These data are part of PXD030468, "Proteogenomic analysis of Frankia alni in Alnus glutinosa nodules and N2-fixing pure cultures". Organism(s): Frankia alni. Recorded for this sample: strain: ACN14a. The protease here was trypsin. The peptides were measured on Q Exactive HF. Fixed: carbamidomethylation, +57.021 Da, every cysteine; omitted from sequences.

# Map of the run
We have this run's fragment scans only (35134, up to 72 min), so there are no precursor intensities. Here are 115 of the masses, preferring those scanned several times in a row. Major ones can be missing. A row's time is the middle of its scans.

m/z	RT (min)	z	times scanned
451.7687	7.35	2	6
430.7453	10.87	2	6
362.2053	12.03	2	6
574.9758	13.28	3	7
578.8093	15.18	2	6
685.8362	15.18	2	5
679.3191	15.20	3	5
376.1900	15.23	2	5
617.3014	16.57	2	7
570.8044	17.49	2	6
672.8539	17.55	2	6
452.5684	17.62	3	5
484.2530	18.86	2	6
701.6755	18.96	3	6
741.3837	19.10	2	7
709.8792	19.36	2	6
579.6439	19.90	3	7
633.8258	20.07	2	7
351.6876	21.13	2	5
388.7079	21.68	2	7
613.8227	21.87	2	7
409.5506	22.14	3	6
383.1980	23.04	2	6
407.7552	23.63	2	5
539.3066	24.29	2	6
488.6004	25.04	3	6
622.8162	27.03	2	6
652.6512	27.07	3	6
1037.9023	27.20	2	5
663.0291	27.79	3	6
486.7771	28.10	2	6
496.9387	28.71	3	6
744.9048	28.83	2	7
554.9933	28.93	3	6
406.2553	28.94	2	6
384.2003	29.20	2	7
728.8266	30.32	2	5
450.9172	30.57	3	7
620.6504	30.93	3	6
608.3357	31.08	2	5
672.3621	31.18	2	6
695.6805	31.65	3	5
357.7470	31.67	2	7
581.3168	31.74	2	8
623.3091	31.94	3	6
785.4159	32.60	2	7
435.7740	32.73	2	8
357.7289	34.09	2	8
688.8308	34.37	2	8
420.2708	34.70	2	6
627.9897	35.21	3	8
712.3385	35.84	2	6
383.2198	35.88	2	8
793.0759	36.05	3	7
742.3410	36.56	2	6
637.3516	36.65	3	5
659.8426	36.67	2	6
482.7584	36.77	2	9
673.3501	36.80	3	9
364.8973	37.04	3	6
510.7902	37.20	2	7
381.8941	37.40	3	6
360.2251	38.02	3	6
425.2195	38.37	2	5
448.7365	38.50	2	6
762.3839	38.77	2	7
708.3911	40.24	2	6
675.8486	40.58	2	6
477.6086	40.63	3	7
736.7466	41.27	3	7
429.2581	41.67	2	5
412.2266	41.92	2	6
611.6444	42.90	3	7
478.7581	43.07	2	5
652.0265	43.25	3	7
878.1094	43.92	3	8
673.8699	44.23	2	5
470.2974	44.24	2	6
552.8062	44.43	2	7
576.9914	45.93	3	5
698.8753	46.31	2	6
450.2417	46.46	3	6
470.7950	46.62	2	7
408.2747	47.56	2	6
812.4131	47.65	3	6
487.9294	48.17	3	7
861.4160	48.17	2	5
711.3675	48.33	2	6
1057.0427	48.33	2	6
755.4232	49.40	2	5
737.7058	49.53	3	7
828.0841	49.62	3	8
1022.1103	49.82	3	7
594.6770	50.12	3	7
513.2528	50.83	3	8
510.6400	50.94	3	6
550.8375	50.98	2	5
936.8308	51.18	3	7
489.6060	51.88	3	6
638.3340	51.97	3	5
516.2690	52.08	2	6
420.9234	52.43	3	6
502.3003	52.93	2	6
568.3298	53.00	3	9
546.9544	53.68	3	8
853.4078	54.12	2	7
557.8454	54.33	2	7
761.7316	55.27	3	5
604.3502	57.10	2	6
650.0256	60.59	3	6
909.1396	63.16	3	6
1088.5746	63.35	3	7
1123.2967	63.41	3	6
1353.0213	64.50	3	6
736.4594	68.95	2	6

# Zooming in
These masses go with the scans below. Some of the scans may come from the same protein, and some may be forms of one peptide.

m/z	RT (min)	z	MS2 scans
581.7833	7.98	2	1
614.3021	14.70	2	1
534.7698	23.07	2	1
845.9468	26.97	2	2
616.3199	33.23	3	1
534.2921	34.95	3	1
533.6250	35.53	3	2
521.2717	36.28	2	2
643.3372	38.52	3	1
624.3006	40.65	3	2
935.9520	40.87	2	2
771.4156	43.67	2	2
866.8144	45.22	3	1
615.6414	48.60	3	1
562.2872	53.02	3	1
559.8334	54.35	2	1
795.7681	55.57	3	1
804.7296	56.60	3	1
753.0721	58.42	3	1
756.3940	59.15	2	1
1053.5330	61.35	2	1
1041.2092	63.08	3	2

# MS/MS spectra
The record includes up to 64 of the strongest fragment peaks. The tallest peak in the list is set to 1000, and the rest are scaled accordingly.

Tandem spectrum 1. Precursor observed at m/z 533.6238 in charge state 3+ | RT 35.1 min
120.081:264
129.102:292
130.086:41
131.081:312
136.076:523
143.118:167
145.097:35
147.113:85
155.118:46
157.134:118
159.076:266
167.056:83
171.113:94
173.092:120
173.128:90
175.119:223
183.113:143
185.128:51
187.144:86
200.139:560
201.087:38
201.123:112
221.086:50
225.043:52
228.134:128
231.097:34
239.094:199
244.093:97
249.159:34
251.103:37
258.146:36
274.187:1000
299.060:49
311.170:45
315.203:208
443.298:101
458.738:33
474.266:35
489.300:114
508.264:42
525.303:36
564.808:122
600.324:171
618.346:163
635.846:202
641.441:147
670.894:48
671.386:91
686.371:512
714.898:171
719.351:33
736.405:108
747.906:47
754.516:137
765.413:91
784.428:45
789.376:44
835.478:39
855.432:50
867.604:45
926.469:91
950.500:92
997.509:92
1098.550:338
Peak annotations: y1+ +R 175.119, y2+ +V 274.187, y8++ 458.738, y9++ +V 508.264, y10++ +L 564.808, y11++ +A 600.324, y12++ +A 635.846, y13++ +T 686.371, b2+ +NL 228.134, y9-H2O+ 997.509, b3-H2O+ 311.170, a2+ 200.139
Peptide call: NLTAALVGQDRADVR
Confidence: 0.98
Protein: N-acetylmuramoyl-L-alanine amidase (Autolysin) (FRAAL6657, Q0RBA6)

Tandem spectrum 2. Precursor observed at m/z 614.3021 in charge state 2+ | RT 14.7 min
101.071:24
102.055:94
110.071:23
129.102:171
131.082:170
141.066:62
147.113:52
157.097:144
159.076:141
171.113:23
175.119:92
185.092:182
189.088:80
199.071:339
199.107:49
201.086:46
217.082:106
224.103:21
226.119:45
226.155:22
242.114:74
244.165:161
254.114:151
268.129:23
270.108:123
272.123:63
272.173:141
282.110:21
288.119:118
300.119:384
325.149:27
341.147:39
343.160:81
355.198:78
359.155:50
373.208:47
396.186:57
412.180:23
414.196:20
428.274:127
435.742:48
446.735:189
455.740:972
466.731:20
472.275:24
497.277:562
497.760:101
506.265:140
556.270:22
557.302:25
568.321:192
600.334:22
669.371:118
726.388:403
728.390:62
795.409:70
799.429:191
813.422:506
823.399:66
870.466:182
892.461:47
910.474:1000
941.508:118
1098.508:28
Peak annotations: y1+ +R 175.119, y2+ +P 272.173, y5+ +APQ 568.321, y6+ +T 669.371, y7+ +G 726.388, y8+ +S 813.422, y9+ +P 910.474, y9++ 455.740, y10++ +T 506.265, b2+ +DT 217.082, y8-H2O+ 795.409, y9-H2O+ 892.461, y9-H2O++ 446.735, b2-H2O+ 199.071, b3-H2O+ 300.119, a2+ 189.088, int(GT-CO) 131.082, int(GT-H2O) 141.066, int(PS-CO) 157.097, int(GT) 159.076, int(TP-CO) 171.113, int(PS) 185.092, int(TP) 199.107, int(PSG-H2O) 224.103, int(PQ) 226.119, int(PSG) 242.114, int(TPSG) 343.160, int(PSGTA) 414.196, Imm-Q 101.071
Peptide call: DTTPSGTAPQPR
Confidence: 0.99
Protein: 2-oxoglutarate dehydrogenase, E1 component (SucA) (sucA, Q0RD67)

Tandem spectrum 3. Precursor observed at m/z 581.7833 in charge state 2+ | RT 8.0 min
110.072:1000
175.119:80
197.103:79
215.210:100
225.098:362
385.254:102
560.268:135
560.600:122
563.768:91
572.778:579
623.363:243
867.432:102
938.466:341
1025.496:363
Peak annotations: y1+ +R 175.119, y3+ +PL 385.254, y5+ +HT 623.363, y7+ +ED 867.432, y8+ +A 938.466, y9+ +S 1025.496, b2+ +HS 225.098, a2+ 197.103, precursor-H2O++ 572.778, Imm-H 110.072
Peptide call: HSAEDHTPLR
Confidence: 0.99
Protein: 2-oxoglutarate dehydrogenase, E1 component (SucA) (sucA, Q0RD67)

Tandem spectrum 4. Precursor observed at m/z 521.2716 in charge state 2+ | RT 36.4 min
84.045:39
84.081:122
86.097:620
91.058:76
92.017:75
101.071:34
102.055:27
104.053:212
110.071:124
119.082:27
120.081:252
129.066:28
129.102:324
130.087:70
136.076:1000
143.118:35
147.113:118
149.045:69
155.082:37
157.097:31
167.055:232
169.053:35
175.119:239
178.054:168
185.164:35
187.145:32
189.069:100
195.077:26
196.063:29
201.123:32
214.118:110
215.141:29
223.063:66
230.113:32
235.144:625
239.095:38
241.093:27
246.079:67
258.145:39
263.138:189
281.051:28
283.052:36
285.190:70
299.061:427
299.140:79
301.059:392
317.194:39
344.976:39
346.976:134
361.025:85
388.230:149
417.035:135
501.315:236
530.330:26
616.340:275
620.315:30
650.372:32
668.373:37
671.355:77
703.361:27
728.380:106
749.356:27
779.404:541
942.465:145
Peak annotations: y1+ +R 175.119, y3+ +AA 317.194, y4+ +A 388.230, y5+ +L 501.315, y6+ +D 616.340, y7+ +Y 779.404, y8+ +Y 942.465, b2+ +VY 263.138, a2+ 235.144, int(AAA) 214.118, Imm-L/I 86.097, Imm-Y 136.076
Peptide call: VYYDLAAAR
Confidence: 0.99
Protein: 2-oxoglutarate dehydrogenase, E1 component (SucA) (sucA, Q0RD67)

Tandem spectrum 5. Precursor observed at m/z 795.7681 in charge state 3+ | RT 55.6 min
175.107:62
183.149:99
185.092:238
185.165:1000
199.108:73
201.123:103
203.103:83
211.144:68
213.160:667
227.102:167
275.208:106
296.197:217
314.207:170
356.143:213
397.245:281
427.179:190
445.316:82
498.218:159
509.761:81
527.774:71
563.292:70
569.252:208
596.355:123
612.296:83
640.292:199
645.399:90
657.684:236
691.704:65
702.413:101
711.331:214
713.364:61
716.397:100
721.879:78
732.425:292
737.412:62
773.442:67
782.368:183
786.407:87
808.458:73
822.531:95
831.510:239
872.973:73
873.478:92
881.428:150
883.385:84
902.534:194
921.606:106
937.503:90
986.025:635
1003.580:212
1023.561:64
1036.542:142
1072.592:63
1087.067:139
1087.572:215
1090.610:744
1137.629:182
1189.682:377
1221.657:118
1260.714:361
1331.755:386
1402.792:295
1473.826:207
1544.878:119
Peak annotations: y2+ +KK 275.208, y4+ +AV 445.316, y6+ +AE 645.399, y7+ +S 732.425, y9+ +AV 902.534, y10+ +T 1003.580, y11+ +S 1090.610, y12+ +V 1189.682, y13+ +A 1260.714, y14+ +A 1331.755, y15+ +A 1402.792, y16+ +A 1473.826, y16++ 737.412, y17+ +A 1544.878, y18++ +A 808.458, y19++ +E 872.973, y20++ +E 937.503, y21++ +P 986.025, y22++ +T 1036.542, y23++ +T 1087.067, b2+ +IV 213.160, b3+ +T 314.207, y11-H2O+ 1072.592, b3-H2O+ 296.197, b4-H2O+ 397.245, a2+ 185.165, int(TT-CO) 175.107, int(TT-H2O) 185.092, int(TP) 199.108, int(VT) 201.123, int(TT) 203.103, int(PE) 227.102, int(PEE) 356.143, int(PEEAA) 498.218, y19++ isotope 873.478, y23++ isotope 1087.572
Peptide call: IVTTPEEAAAAAAVSTAVSAEAVKK
Confidence: 0.99
Protein: 2-oxoglutarate dehydrogenase, E1 component (SucA) (sucA, Q0RD67)

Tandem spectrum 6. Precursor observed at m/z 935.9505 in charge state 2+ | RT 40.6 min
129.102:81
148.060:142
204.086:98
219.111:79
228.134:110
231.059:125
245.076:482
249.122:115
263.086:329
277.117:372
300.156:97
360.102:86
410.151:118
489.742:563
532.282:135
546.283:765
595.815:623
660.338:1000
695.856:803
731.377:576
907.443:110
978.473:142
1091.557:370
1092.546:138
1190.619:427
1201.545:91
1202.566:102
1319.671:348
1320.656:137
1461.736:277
Peak annotations: y2+ +ED 263.086, y3+ +F 410.151, b7+ 907.443, b8+ +A 978.473, b8++ 489.742, b9+ +L 1091.557, b9++ 546.283, b10+ +V 1190.619, b10++ 595.815, b11+ +E 1319.671, b11++ 660.338, b12++ +A 695.856, b13+ +A 1461.736, b13++ 731.377, y2-H2O+ 245.076, y11-H2O+ 1202.566, int(AF) 219.111, int(FE-CO) 249.122, int(FE) 277.117, int(VEA) 300.156
Peptide call: VHEREQQALVEAAFED
Confidence: 0.99
Protein: 2-oxoglutarate dehydrogenase, E1 component (SucA) (sucA, Q0RD67)

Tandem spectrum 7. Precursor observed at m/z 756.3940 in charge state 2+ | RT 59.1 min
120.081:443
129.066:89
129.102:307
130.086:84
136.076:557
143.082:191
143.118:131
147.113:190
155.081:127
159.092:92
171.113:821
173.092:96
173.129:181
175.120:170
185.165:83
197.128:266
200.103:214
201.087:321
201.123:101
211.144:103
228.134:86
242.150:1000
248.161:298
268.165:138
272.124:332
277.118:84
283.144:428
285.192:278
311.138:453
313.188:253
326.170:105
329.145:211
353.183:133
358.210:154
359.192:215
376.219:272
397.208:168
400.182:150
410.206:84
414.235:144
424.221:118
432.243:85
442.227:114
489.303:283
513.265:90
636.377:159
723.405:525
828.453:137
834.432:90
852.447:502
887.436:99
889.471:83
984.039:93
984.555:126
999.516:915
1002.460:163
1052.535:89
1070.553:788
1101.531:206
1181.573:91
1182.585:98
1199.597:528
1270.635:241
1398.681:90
Peak annotations: y1+ +K 147.113, y2+ +T 248.161, y3+ +Q 376.219, y4+ +L 489.303, y5+ +F 636.377, y6+ +S 723.405, y7+ +E 852.447, y8+ +F 999.516, y9+ +A 1070.553, y10+ +E 1199.597, y11+ +A 1270.635, y13+ +GA 1398.681, b2+ +LG 171.113, b3+ +A 242.150, b4+ +A 313.188, b5+ +E 442.227, b6+ +A 513.265, y1-H2O+ 129.102, y1-NH3+ 130.086, y3-H2O+ 358.210, y3-NH3+ 359.192, y7-H2O+ 834.432, y9-H2O+ 1052.535, b5-H2O+ 424.221, a2+ 143.118, a4+ 285.192, a5+ 414.235, int(GA) 129.066, int(AA) 143.082, int(AE-CO) 173.092, int(GAA) 200.103, int(AE) 201.087, int(AAE) 272.124, int(FE) 277.118, int(GAAE) 329.145, Imm-F 120.081
Peptide call: LGAAEAFESFLQTK
Confidence: 0.99
Protein: 2-oxoglutarate dehydrogenase, E1 component (SucA) (sucA, Q0RD67)

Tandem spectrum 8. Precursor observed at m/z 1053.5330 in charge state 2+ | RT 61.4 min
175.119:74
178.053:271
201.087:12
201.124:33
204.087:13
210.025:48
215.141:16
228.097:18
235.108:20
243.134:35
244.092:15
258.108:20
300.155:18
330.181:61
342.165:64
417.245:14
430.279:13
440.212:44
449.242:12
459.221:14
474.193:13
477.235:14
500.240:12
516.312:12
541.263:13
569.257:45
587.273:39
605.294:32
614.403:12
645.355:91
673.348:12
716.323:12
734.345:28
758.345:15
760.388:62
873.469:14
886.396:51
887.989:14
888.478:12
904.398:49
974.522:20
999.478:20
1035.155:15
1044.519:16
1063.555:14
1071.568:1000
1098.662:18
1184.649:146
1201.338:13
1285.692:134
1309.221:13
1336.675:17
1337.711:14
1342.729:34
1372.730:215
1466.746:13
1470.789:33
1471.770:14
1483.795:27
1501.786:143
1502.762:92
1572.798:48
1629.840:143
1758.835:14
Peak annotations: y1+ +R 175.119, y3+ +LE 417.245, y4+ +V 516.312, y5+ +E 645.355, y6+ +D 760.388, y7+ +L 873.469, y8+ +T 974.522, y9+ +P 1071.568, y10+ +I 1184.649, y11+ +T 1285.692, y12+ +S 1372.730, y13+ +E 1501.786, y14+ +A 1572.798, y15+ +G 1629.840, b2+ +FS 235.108, b4+ +LE 477.235, b6+ +GA 605.294, b7+ +E 734.345, b3-H2O+ 330.181, b4-H2O+ 459.221, b6-H2O+ 587.273, b7-H2O+ 716.323, b9-H2O+ 904.398, a4+ 449.242, precursor-H2O++ 1044.519, int(AE) 201.087, int(SL) 201.124, int(TI) 215.141, int(LE) 243.134, int(EGA) 258.108, int(LEG) 300.155
Peptide call: FSLEGAESTIPTLDEVLER
Confidence: 0.99
Protein: 2-oxoglutarate dehydrogenase, E1 component (SucA) (sucA, Q0RD67)

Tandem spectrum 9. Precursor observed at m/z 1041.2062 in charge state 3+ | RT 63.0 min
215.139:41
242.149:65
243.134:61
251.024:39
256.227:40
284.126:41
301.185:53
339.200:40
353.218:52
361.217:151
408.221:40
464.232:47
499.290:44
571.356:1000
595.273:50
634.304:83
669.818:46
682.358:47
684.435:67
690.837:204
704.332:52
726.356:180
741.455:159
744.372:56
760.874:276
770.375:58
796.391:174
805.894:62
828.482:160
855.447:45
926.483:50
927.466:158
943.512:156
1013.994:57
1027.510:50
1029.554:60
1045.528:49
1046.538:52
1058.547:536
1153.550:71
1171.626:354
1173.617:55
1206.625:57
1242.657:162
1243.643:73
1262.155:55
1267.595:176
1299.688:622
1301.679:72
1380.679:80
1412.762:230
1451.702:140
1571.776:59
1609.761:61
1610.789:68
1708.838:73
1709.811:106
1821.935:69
Peak annotations: -
Peptide call: unknown
Seems to contain ions of: IVVAEDHYPEGGLASAVLGALDDSGLPLSVR (3+), giving y3+ 361.217, y5+ 571.356, y10+ 1058.547, b10+ 1153.550, y11+ 1171.626, b12+ 1267.595, y13+ 1299.688, b13+ 1380.679, b18+ 1821.935

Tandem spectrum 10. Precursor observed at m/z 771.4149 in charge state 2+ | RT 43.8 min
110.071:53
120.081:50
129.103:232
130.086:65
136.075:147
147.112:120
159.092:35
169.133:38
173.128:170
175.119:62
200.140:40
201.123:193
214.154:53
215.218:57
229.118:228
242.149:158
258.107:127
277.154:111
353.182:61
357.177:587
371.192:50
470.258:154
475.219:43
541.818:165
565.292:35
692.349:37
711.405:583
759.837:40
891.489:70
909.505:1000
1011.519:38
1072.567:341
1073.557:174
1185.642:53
Peak annotations: y1+ +K 147.112, y7+ 711.405, y9+ +PT 909.505, y10+ +Y 1072.567, y11+ +L 1185.642, b2+ +VE 229.118, b3+ +Q 357.177, b4+ +L 470.258, y1-H2O+ 129.103, y1-NH3+ 130.086, y2-H2O+ 200.140, y9-H2O+ 891.489, a2+ 201.123, int(QL-CO) 214.154, int(QL) 242.149, int(EQ) 258.107, int(LY) 277.154, int(PTPG) 353.182, int(EQL) 371.192, Imm-Y 136.075
Peptide call: VEQLYPTPGPELAK
Confidence: 0.90
Protein: 2-oxoglutarate dehydrogenase, E1 component (SucA) (sucA, Q0RD67)

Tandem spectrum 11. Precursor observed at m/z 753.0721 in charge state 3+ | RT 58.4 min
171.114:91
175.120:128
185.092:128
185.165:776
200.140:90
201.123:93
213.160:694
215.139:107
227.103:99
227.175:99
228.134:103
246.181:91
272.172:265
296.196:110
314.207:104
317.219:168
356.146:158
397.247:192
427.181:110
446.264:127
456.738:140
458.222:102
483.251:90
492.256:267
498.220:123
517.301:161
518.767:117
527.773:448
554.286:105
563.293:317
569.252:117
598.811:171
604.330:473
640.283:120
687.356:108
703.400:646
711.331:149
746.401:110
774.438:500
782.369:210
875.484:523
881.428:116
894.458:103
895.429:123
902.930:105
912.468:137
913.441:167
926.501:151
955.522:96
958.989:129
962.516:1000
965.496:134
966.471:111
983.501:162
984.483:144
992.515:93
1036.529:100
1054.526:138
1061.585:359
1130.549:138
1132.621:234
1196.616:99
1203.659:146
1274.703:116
Relative to scan 5, this peptide measures about 128.09 Da lighter. Shared peaks include that scan's b2+ and b3+. Shifted by that mass: that scan's y4+ to 317.219 (y3+ here), y6+ to 517.301 (y5+ here), y7+ to 604.330 (y6+ here), y9+ to 774.438 (y8+ here), y10+ to 875.484 (y9+ here).
Peak annotations: y2+ +VK 246.181, y3+ +A 317.219, y4+ +E 446.264, y5+ +A 517.301, y6+ +S 604.330, y7+ +V 703.400, y8+ +A 774.438, y9+ +T 875.484, y10+ +S 962.516, y11+ +V 1061.585, y12+ +A 1132.621, y13+ +A 1203.659, y14+ +A 1274.703, b2+ +IV 213.160, b3+ +T 314.207, b9+ 912.468, b10+ +A 983.501, b13+ +AAA 1196.616, b3-H2O+ 296.196, b4-H2O+ 397.247, b9-H2O+ 894.458, b10-H2O+ 965.496, b11-H2O+ 1036.529, a2+ 185.165, int(AV) 171.114, int(VT) 201.123, int(PE) 227.103, int(PEE) 356.146, int(PEEA) 427.181, int(PEEAA) 498.220
Peptide call: IVTTPEEAAAAAAVSTAVSAEAVK
Confidence: 0.99
Protein: 2-oxoglutarate dehydrogenase, E1 component (SucA) (sucA, Q0RD67)

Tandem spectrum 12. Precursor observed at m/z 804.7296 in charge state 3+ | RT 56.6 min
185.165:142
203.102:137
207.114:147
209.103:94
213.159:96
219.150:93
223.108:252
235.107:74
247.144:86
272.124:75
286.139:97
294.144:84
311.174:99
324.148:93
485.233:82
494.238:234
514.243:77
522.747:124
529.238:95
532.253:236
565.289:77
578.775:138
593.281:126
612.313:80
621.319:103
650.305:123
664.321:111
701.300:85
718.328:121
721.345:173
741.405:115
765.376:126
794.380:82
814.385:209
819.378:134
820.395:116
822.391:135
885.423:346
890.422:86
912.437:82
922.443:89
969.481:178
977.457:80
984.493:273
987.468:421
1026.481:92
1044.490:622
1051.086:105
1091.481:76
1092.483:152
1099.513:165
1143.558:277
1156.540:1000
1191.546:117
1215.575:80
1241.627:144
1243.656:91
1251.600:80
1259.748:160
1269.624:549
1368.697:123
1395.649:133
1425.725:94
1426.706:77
Peak annotations: y2+ +FG 223.108, y5+ +HAT 532.253, y6+ +W 718.328, y7+ +T 819.378, y8+ +A 890.422, y9+ +P 987.468, y9++ 494.238, y10+ +G 1044.490, y10++ 522.747, y11+ +V 1143.558, b2+ +SF 235.107, b7+ 701.300, b8+ +L 814.385, b9+ +A 885.423, b10+ +V 984.493, b11+ +D 1099.513, b12+ +G 1156.540, b12++ 578.775, b13+ +I 1269.624, b14+ +V 1368.697, b15+ +G 1425.725, y5-H2O+ 514.243, y9-H2O++ 485.233, y10-H2O+ 1026.481, a2+ 207.114, a13+ 1241.627, int(IV-CO) 185.165, int(HA) 209.103, int(IV) 213.159, int(VDG) 272.124, int(AVD) 286.139, int(WH) 324.148, int(PATWH) 593.281, int(PATWHA) 664.321
Peptide call: SFQGSHGLAVDGIVGPATWHATFG
Confidence: 0.99
Protein: N-acetylmuramoyl-L-alanine amidase (Autolysin) (FRAAL6657, Q0RBA6)

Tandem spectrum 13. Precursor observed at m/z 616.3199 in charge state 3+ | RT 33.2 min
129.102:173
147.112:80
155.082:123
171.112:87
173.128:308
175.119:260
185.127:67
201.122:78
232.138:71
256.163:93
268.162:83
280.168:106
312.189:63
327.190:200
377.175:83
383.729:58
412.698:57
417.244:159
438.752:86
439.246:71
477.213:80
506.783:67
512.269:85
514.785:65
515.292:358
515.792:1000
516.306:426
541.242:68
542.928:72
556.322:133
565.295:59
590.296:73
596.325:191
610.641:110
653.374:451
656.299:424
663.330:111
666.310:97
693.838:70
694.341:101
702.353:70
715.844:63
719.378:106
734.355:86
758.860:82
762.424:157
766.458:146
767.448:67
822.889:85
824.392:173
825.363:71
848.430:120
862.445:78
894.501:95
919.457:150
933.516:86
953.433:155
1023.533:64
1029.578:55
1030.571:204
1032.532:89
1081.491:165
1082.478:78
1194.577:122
Peak annotations: y1+ +R 175.119, y3+ +LE 417.244, y4+ +V 516.306, y5+ +H 653.374, y5++ 327.190, y6+ +L 766.458, y6++ 383.729, y7+ +Q 894.501, y10++ +PAE 596.325, b6+ 656.299, b7++ +P 377.175, b8+ +A 824.392, b8++ 412.698, b9+ +E 953.433, b9++ 477.213, b10+ +Q 1081.491, b10++ 541.242, b11+ +L 1194.577, b12++ +H 666.310, b13++ +V 715.844, y7-H2O++ 438.752, y7-NH3++ 439.246, precursor-NH3+++ 610.641
Peptide call: SAERPDPAEQLHVLER
Confidence: 0.99
Protein: 2-oxoglutarate dehydrogenase, E1 component (SucA) (sucA, Q0RD67)

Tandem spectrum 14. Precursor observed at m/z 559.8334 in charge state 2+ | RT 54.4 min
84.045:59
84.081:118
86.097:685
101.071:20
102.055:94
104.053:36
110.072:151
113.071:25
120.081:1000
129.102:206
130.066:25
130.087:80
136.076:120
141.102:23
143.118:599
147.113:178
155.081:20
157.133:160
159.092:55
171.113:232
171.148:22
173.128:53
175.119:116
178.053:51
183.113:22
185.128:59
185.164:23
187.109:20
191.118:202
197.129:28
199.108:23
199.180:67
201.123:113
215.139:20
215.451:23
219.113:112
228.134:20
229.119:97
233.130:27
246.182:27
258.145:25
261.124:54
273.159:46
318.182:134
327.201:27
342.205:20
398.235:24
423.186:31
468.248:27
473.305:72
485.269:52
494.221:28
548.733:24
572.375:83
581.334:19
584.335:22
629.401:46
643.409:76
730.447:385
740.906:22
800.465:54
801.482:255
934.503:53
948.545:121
Peak annotations: -
Peptide call: none found

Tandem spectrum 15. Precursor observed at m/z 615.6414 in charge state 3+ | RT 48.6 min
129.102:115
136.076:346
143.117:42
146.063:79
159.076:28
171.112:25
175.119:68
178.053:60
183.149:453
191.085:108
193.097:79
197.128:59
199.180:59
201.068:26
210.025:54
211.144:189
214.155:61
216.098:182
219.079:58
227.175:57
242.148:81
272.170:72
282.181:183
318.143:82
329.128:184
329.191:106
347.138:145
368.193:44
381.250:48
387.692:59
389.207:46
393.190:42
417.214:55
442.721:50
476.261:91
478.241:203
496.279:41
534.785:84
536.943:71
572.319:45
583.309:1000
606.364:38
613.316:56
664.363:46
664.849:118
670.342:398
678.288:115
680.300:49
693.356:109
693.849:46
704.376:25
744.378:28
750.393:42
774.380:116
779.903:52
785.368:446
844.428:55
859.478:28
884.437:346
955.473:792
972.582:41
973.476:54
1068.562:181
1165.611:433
Peak annotations: y1+ +R 175.119, y2+ +P 272.170, y3+ +G 329.191, y4+ +F 476.261, y5+ +H 613.316, y6+ +G 670.342, y7+ +D 785.368, y7++ 393.190, y8+ +V 884.437, y8++ 442.721, y9+ +A 955.473, y9++ 478.241, y10+ +I 1068.562, y10++ 534.785, y11+ +P 1165.611, y11++ 583.309, y12++ +Y 664.849, y13++ +G 693.356, b2+ +MS 219.079, b3+ +Q 347.138, b6+ +LGY 680.300, b2-H2O+ 201.068, b3-H2O+ 329.128, a2+ 191.085, int(LG-CO) 143.117, int(LG) 171.112, int(PI-CO) 183.149, int(PI) 211.144, int(QL-CO) 214.155, int(SQ) 216.098, int(QL) 242.148, int(PIA) 282.181, int(GYP) 318.143, int(PIAV) 381.250, int(PIAVD) 496.279, Imm-Y 136.076
Peptide call: MSQLGYPIAVDGHFGPR
Confidence: 0.99
Protein: N-acetylmuramoyl-L-alanine amidase (Autolysin) (FRAAL6657, Q0RBA6)

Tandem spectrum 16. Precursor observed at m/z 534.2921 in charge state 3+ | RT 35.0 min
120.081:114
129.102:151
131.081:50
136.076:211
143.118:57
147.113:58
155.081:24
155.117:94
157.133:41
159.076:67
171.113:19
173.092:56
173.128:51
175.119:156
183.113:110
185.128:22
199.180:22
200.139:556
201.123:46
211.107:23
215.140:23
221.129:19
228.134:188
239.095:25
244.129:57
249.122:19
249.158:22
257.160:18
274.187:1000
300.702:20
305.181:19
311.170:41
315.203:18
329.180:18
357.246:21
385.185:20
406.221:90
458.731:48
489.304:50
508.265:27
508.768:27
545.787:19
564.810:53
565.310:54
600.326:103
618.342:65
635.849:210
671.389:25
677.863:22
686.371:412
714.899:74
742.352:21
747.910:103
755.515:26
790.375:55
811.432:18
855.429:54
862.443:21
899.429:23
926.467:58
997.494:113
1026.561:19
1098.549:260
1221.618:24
Peak annotations: y1+ +R 175.119, y2+ +V 274.187, y8++ 458.731, y9++ +V 508.265, y10++ +L 564.810, y11++ +A 600.326, y12++ +A 635.849, y13++ +T 686.371, b2+ +NL 228.134, b3+ +T 329.180, y2-NH3+ 257.160, y8-NH3+ 899.429, y13-NH3++ 677.863, b2-NH3+ 211.107, b3-H2O+ 311.170, a2+ 200.139, int(TA-H2O) 155.081, int(AL-CO) 157.133, int(TA) 173.092, int(AL) 185.128, int(LT) 215.140, int(TAA) 244.129, y9++ isotope 508.768, y10++ isotope 565.310
Peptide call: NLTAALVGQDRADVR selected as M+2
Confidence: 0.99
Protein: N-acetylmuramoyl-L-alanine amidase (Autolysin) (FRAAL6657, Q0RBA6)

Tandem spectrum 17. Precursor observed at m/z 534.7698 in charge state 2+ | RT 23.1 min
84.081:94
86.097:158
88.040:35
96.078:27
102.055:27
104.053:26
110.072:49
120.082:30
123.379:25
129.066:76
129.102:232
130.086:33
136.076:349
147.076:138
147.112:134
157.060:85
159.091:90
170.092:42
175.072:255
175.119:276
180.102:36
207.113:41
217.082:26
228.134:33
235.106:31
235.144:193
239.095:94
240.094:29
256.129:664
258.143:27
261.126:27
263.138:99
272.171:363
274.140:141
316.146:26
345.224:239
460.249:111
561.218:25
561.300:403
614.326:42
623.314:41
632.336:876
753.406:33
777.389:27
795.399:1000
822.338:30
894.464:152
Peak annotations: y1+ +R 175.119, y3+ +VA 345.224, y4+ +D 460.249, y5+ +T 561.300, y6+ +A 632.336, y7+ +Y 795.399, y8+ +V 894.464, b2+ +SS 175.072, b3+ +V 274.140, y6-H2O+ 614.326, y7-H2O+ 777.389, b2-H2O+ 157.060, b3-H2O+ 256.129, a2+ 147.076, int(YA-CO) 207.113, int(TD) 217.082, int(YA) 235.106, int(VY-CO) 235.144, int(VY) 263.138, Imm-D 88.040, Imm-Y 136.076
Peptide call: SSVYATDVAR
Confidence: 0.99
Protein: 2-oxoglutarate dehydrogenase, E1 component (SucA) (sucA, Q0RD67)

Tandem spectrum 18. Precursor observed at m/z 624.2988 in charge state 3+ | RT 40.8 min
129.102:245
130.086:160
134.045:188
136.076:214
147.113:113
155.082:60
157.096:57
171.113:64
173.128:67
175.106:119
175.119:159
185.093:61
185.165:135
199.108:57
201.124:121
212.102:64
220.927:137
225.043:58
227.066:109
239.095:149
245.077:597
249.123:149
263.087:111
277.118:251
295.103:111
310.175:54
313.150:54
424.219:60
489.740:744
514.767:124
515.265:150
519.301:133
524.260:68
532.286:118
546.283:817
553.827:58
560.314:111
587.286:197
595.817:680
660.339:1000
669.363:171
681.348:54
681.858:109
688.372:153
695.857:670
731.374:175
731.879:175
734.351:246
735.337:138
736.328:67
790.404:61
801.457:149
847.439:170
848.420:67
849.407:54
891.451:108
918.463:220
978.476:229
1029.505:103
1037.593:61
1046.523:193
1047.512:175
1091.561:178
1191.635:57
Same neutral mass as scan 6, at another charge and at about the same time. Shared peaks include that scan's b8++, b9+, b9++, b10++, b11++, b12++, b13++ and y2+.
Peak annotations: y1+ +D 134.045, y2+ +E 263.087, b8+ 978.476, b8++ 489.740, b9+ +L 1091.561, b9++ 546.283, b10++ +V 595.817, b11++ +E 660.339, b12++ +A 695.857, b13++ +A 731.374, y2-H2O+ 245.077, int(FE-CO) 249.123, int(FE) 277.118, b13++ isotope 731.879
Peptide call: VHEREQQALVEAAFED
Confidence: 0.90
Protein: 2-oxoglutarate dehydrogenase, E1 component (SucA) (sucA, Q0RD67)
Likely interfering peptide: TTQALFYNYK (2+), giving y1+ 147.113, y2+ 310.175, y3+ 424.219, y4+ 587.286, y5+ 734.351, y6+ 847.439

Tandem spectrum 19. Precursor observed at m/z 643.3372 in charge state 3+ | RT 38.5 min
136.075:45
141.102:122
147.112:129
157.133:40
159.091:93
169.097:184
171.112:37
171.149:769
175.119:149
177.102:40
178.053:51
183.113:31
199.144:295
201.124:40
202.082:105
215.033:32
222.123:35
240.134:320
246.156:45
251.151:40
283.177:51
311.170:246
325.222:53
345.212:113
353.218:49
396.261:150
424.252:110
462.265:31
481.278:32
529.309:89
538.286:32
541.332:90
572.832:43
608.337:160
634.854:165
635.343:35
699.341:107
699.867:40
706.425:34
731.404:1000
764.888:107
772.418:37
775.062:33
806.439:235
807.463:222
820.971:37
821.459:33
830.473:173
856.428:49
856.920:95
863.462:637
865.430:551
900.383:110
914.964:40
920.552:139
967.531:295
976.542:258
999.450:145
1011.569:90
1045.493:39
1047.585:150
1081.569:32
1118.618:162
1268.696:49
Peak annotations: y1+ +R 175.119, y4+ +TSV 462.265, y7+ +PTA 731.404, y8+ +V 830.473, y9+ +H 967.531, y12+ +TSL 1268.696, y12++ 634.854, y14++ +ME 764.888, y16++ +SN 865.430, y17++ +V 914.964, b2+ +VV 199.144, y16-H2O++ 856.428, y16-NH3++ 856.920, a2+ 171.149, int(SL-H2O) 183.113, int(SL) 201.124, int(SN) 202.082, int(LH) 251.151
Peptide call: VVSNMETSLHVPTATSVR
Confidence: 0.99
Protein: 2-oxoglutarate dehydrogenase, E1 component (SucA) (sucA, Q0RD67)
Likely interfering peptide: APAALGPYSQAIK (2+), giving y1+ 147.112, b2+ 169.097, b3+ 240.134, b4+ 311.170, b5+ 424.252, b6+ 481.278, y7+ 806.439, y8+ 863.462, y9+ 976.542, y10+ 1047.585, y11+ 1118.618

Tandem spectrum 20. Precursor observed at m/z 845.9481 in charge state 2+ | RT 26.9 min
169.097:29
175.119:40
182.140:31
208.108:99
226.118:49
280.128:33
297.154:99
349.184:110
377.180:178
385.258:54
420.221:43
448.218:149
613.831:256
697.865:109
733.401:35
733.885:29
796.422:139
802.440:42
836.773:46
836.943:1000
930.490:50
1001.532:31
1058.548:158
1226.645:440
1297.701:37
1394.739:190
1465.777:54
Peak annotations: y1+ +R 175.119, y3+ +PL 385.258, y8+ 802.440, y9+ +Q 930.490, y10+ +A 1001.532, y11+ +G 1058.548, y13+ +PA 1226.645, y13++ 613.831, y14+ +A 1297.701, y15+ +P 1394.739, y15++ 697.865, y16+ +A 1465.777, y16++ 733.401, b2+ +QP 226.118, b3+ +A 297.154, b2-H2O+ 208.108, b3-NH3+ 280.128, b4-NH3+ 377.180, b5-NH3+ 448.218, precursor-H2O++ 836.943, int(PA) 169.097
Peptide call: QPAPAPAGAQGSATTPLR
Confidence: 0.99
Protein: 2-oxoglutarate dehydrogenase, E1 component (SucA) (sucA, Q0RD67)

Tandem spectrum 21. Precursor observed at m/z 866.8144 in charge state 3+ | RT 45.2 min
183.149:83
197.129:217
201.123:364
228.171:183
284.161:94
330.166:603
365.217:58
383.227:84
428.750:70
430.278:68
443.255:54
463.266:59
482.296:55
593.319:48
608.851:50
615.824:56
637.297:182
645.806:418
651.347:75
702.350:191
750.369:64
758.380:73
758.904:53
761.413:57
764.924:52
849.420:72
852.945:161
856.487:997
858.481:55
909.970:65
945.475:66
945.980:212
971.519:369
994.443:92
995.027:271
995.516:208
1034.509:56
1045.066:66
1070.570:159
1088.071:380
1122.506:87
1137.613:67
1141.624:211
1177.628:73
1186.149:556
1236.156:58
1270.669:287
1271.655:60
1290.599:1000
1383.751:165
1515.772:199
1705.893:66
Peak annotations: y4+ 430.278, y8+ 856.487, y8++ 428.750, y9+ +D 971.519, y10+ +V 1070.570, y11+ +A 1141.624, y12+ +E 1270.669, y13+ +L 1383.751, y16++ +PSH 852.945, y17++ +N 909.970, y18++ +A 945.475, y19++ +V 995.027, y21++ +SV 1088.071, y22++ +V 1137.613, y23++ +P 1186.149, b2+ +KV 228.171, b15++ 764.924, y23-NH3++ 1177.628, int(VP) 197.129, int(VT) 201.123, int(PVS) 284.161, int(VTE) 330.166, int(VPVS) 383.227, int(PVSVV) 482.296
Peptide call: KVPVSVVANPSHLEAVDPVTEGVVR
Confidence: 0.98
Protein: 2-oxoglutarate dehydrogenase, E1 component (SucA) (sucA, Q0RD67)

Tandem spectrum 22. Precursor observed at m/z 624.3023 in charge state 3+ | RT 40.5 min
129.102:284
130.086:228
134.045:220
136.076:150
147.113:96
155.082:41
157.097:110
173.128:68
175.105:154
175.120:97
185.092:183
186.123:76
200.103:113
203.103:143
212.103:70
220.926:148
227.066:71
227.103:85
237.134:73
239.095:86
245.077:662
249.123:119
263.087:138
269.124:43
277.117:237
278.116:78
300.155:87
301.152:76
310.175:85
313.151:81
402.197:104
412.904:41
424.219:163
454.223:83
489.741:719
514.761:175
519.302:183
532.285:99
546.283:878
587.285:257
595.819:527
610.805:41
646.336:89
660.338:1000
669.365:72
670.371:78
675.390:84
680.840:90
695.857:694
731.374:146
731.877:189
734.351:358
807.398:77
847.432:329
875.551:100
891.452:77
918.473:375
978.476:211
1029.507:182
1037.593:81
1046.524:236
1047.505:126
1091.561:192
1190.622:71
Same neutral mass as scan 6, in a different charge state and at about the same time. Recurring here: that scan's b9+, b9++, b10+, b10++, b11++, b12++, b13++ and y2+.
Peak annotations: y1+ +D 134.045, y2+ +E 263.087, b2+ +VH 237.134, b7++ 454.223, b8+ +A 978.476, b8++ 489.741, b9+ +L 1091.561, b9++ 546.283, b10+ +V 1190.622, b10++ 595.819, b11++ +E 660.338, b12++ +A 695.857, b13++ +A 731.374, y2-H2O+ 245.077, int(QA) 200.103, int(FE-CO) 249.123, int(FE) 277.117, int(VEA) 300.155, b13++ isotope 731.877
Peptide call: VHEREQQALVEAAFED
Confidence: 0.99
Protein: 2-oxoglutarate dehydrogenase, E1 component (SucA) (sucA, Q0RD67)
Likely interfering peptide: TTQALFYNYK (2+), giving y1+ 147.113, b2+ 203.103, y2+ 310.175, b4+ 402.197, y3+ 424.219, y4+ 587.285, y5+ 734.351, y6+ 847.432, y7+ 918.473, y8+ 1046.524

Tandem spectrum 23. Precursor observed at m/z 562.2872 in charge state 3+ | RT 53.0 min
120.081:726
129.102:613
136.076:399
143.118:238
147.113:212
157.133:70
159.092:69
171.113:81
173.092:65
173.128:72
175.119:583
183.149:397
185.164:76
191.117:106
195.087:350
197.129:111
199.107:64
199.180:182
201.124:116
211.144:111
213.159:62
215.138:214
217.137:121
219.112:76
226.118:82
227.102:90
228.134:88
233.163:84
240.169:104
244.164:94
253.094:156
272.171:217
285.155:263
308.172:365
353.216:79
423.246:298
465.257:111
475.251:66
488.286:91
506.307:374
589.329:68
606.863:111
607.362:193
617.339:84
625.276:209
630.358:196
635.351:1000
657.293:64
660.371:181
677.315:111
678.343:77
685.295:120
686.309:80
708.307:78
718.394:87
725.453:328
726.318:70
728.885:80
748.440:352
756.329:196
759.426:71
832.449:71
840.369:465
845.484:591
Peak annotations: y1+ +R 175.119, y4+ +FAI 506.307, y5+ +E 635.351, y6+ +L 748.440, y7+ +P 845.484, y7++ 423.246, b2+ +GH 195.087, b3+ +L 308.172, b6+ +MAD 625.276, b7+ +T 726.318, b8+ +N 840.369, y5-H2O+ 617.339, b7-H2O+ 708.307, int(PL-CO) 183.149, int(FA-CO) 191.117, int(PL) 211.144, int(FA) 219.112, Imm-F 120.081
Peptide call: GHLMADTNPLEFAIR
Confidence: 0.99
Protein: 2-oxoglutarate dehydrogenase, E1 component (SucA) (sucA, Q0RD67)

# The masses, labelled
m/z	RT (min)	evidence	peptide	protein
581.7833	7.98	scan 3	HSAEDHTPLR	sucA
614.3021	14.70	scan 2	DTTPSGTAPQPR	sucA
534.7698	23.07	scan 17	SSVYATDVAR	sucA
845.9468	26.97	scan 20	QPAPAPAGAQGSATTPLR	sucA
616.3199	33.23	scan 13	SAERPDPAEQLHVLER	sucA
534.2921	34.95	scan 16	NLTAALVGQDRADVR selected as M+2	N-acetylmuramoyl-L-alanine amidase (Autolysin) (Q0RBA6)
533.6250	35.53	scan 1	NLTAALVGQDRADVR	N-acetylmuramoyl-L-alanine amidase (Autolysin) (Q0RBA6)
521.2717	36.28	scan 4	VYYDLAAAR	sucA
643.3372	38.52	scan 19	VVSNMETSLHVPTATSVR	sucA
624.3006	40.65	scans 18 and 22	VHEREQQALVEAAFED	sucA
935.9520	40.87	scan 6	VHEREQQALVEAAFED	sucA
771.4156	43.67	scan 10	VEQLYPTPGPELAK	sucA
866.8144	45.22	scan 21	KVPVSVVANPSHLEAVDPVTEGVVR	sucA
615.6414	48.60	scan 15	MSQLGYPIAVDGHFGPR	N-acetylmuramoyl-L-alanine amidase (Autolysin) (Q0RBA6)
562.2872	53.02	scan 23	GHLMADTNPLEFAIR	sucA
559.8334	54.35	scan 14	unlabelled	-
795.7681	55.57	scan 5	IVTTPEEAAAAAAVSTAVSAEAVKK	sucA
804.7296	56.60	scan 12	SFQGSHGLAVDGIVGPATWHATFG	N-acetylmuramoyl-L-alanine amidase (Autolysin) (Q0RBA6)
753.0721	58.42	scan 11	IVTTPEEAAAAAAVSTAVSAEAVK	sucA
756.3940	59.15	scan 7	LGAAEAFESFLQTK	sucA
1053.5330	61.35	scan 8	FSLEGAESTIPTLDEVLER	sucA
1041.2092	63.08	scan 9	unlabelled	-

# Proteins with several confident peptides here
- Scans 1, 12, 15 and 16: 3 peptides of N-acetylmuramoyl-L-alanine amidase (Autolysin) (FRAAL6657, Q0RBA6). These scans cover residues 167-181, 187-203 and 210-233 of its 233 residues.
- Scans 2, 3, 4, 5, 6, 7, 8, 10, 11, 13, 17, 18, 19, 20, 21, 22 and 23: 15 peptides of 2-oxoglutarate dehydrogenase, E1 component (SucA) (sucA, Q0RD67). These scans cover residues 152-169, 175-192, 447-461, 533-562, 569-587, 656-680, 749-758, 867-903, 980-989, 1179-1187, 1201-1214 and 1273-1288 of its 1288 residues.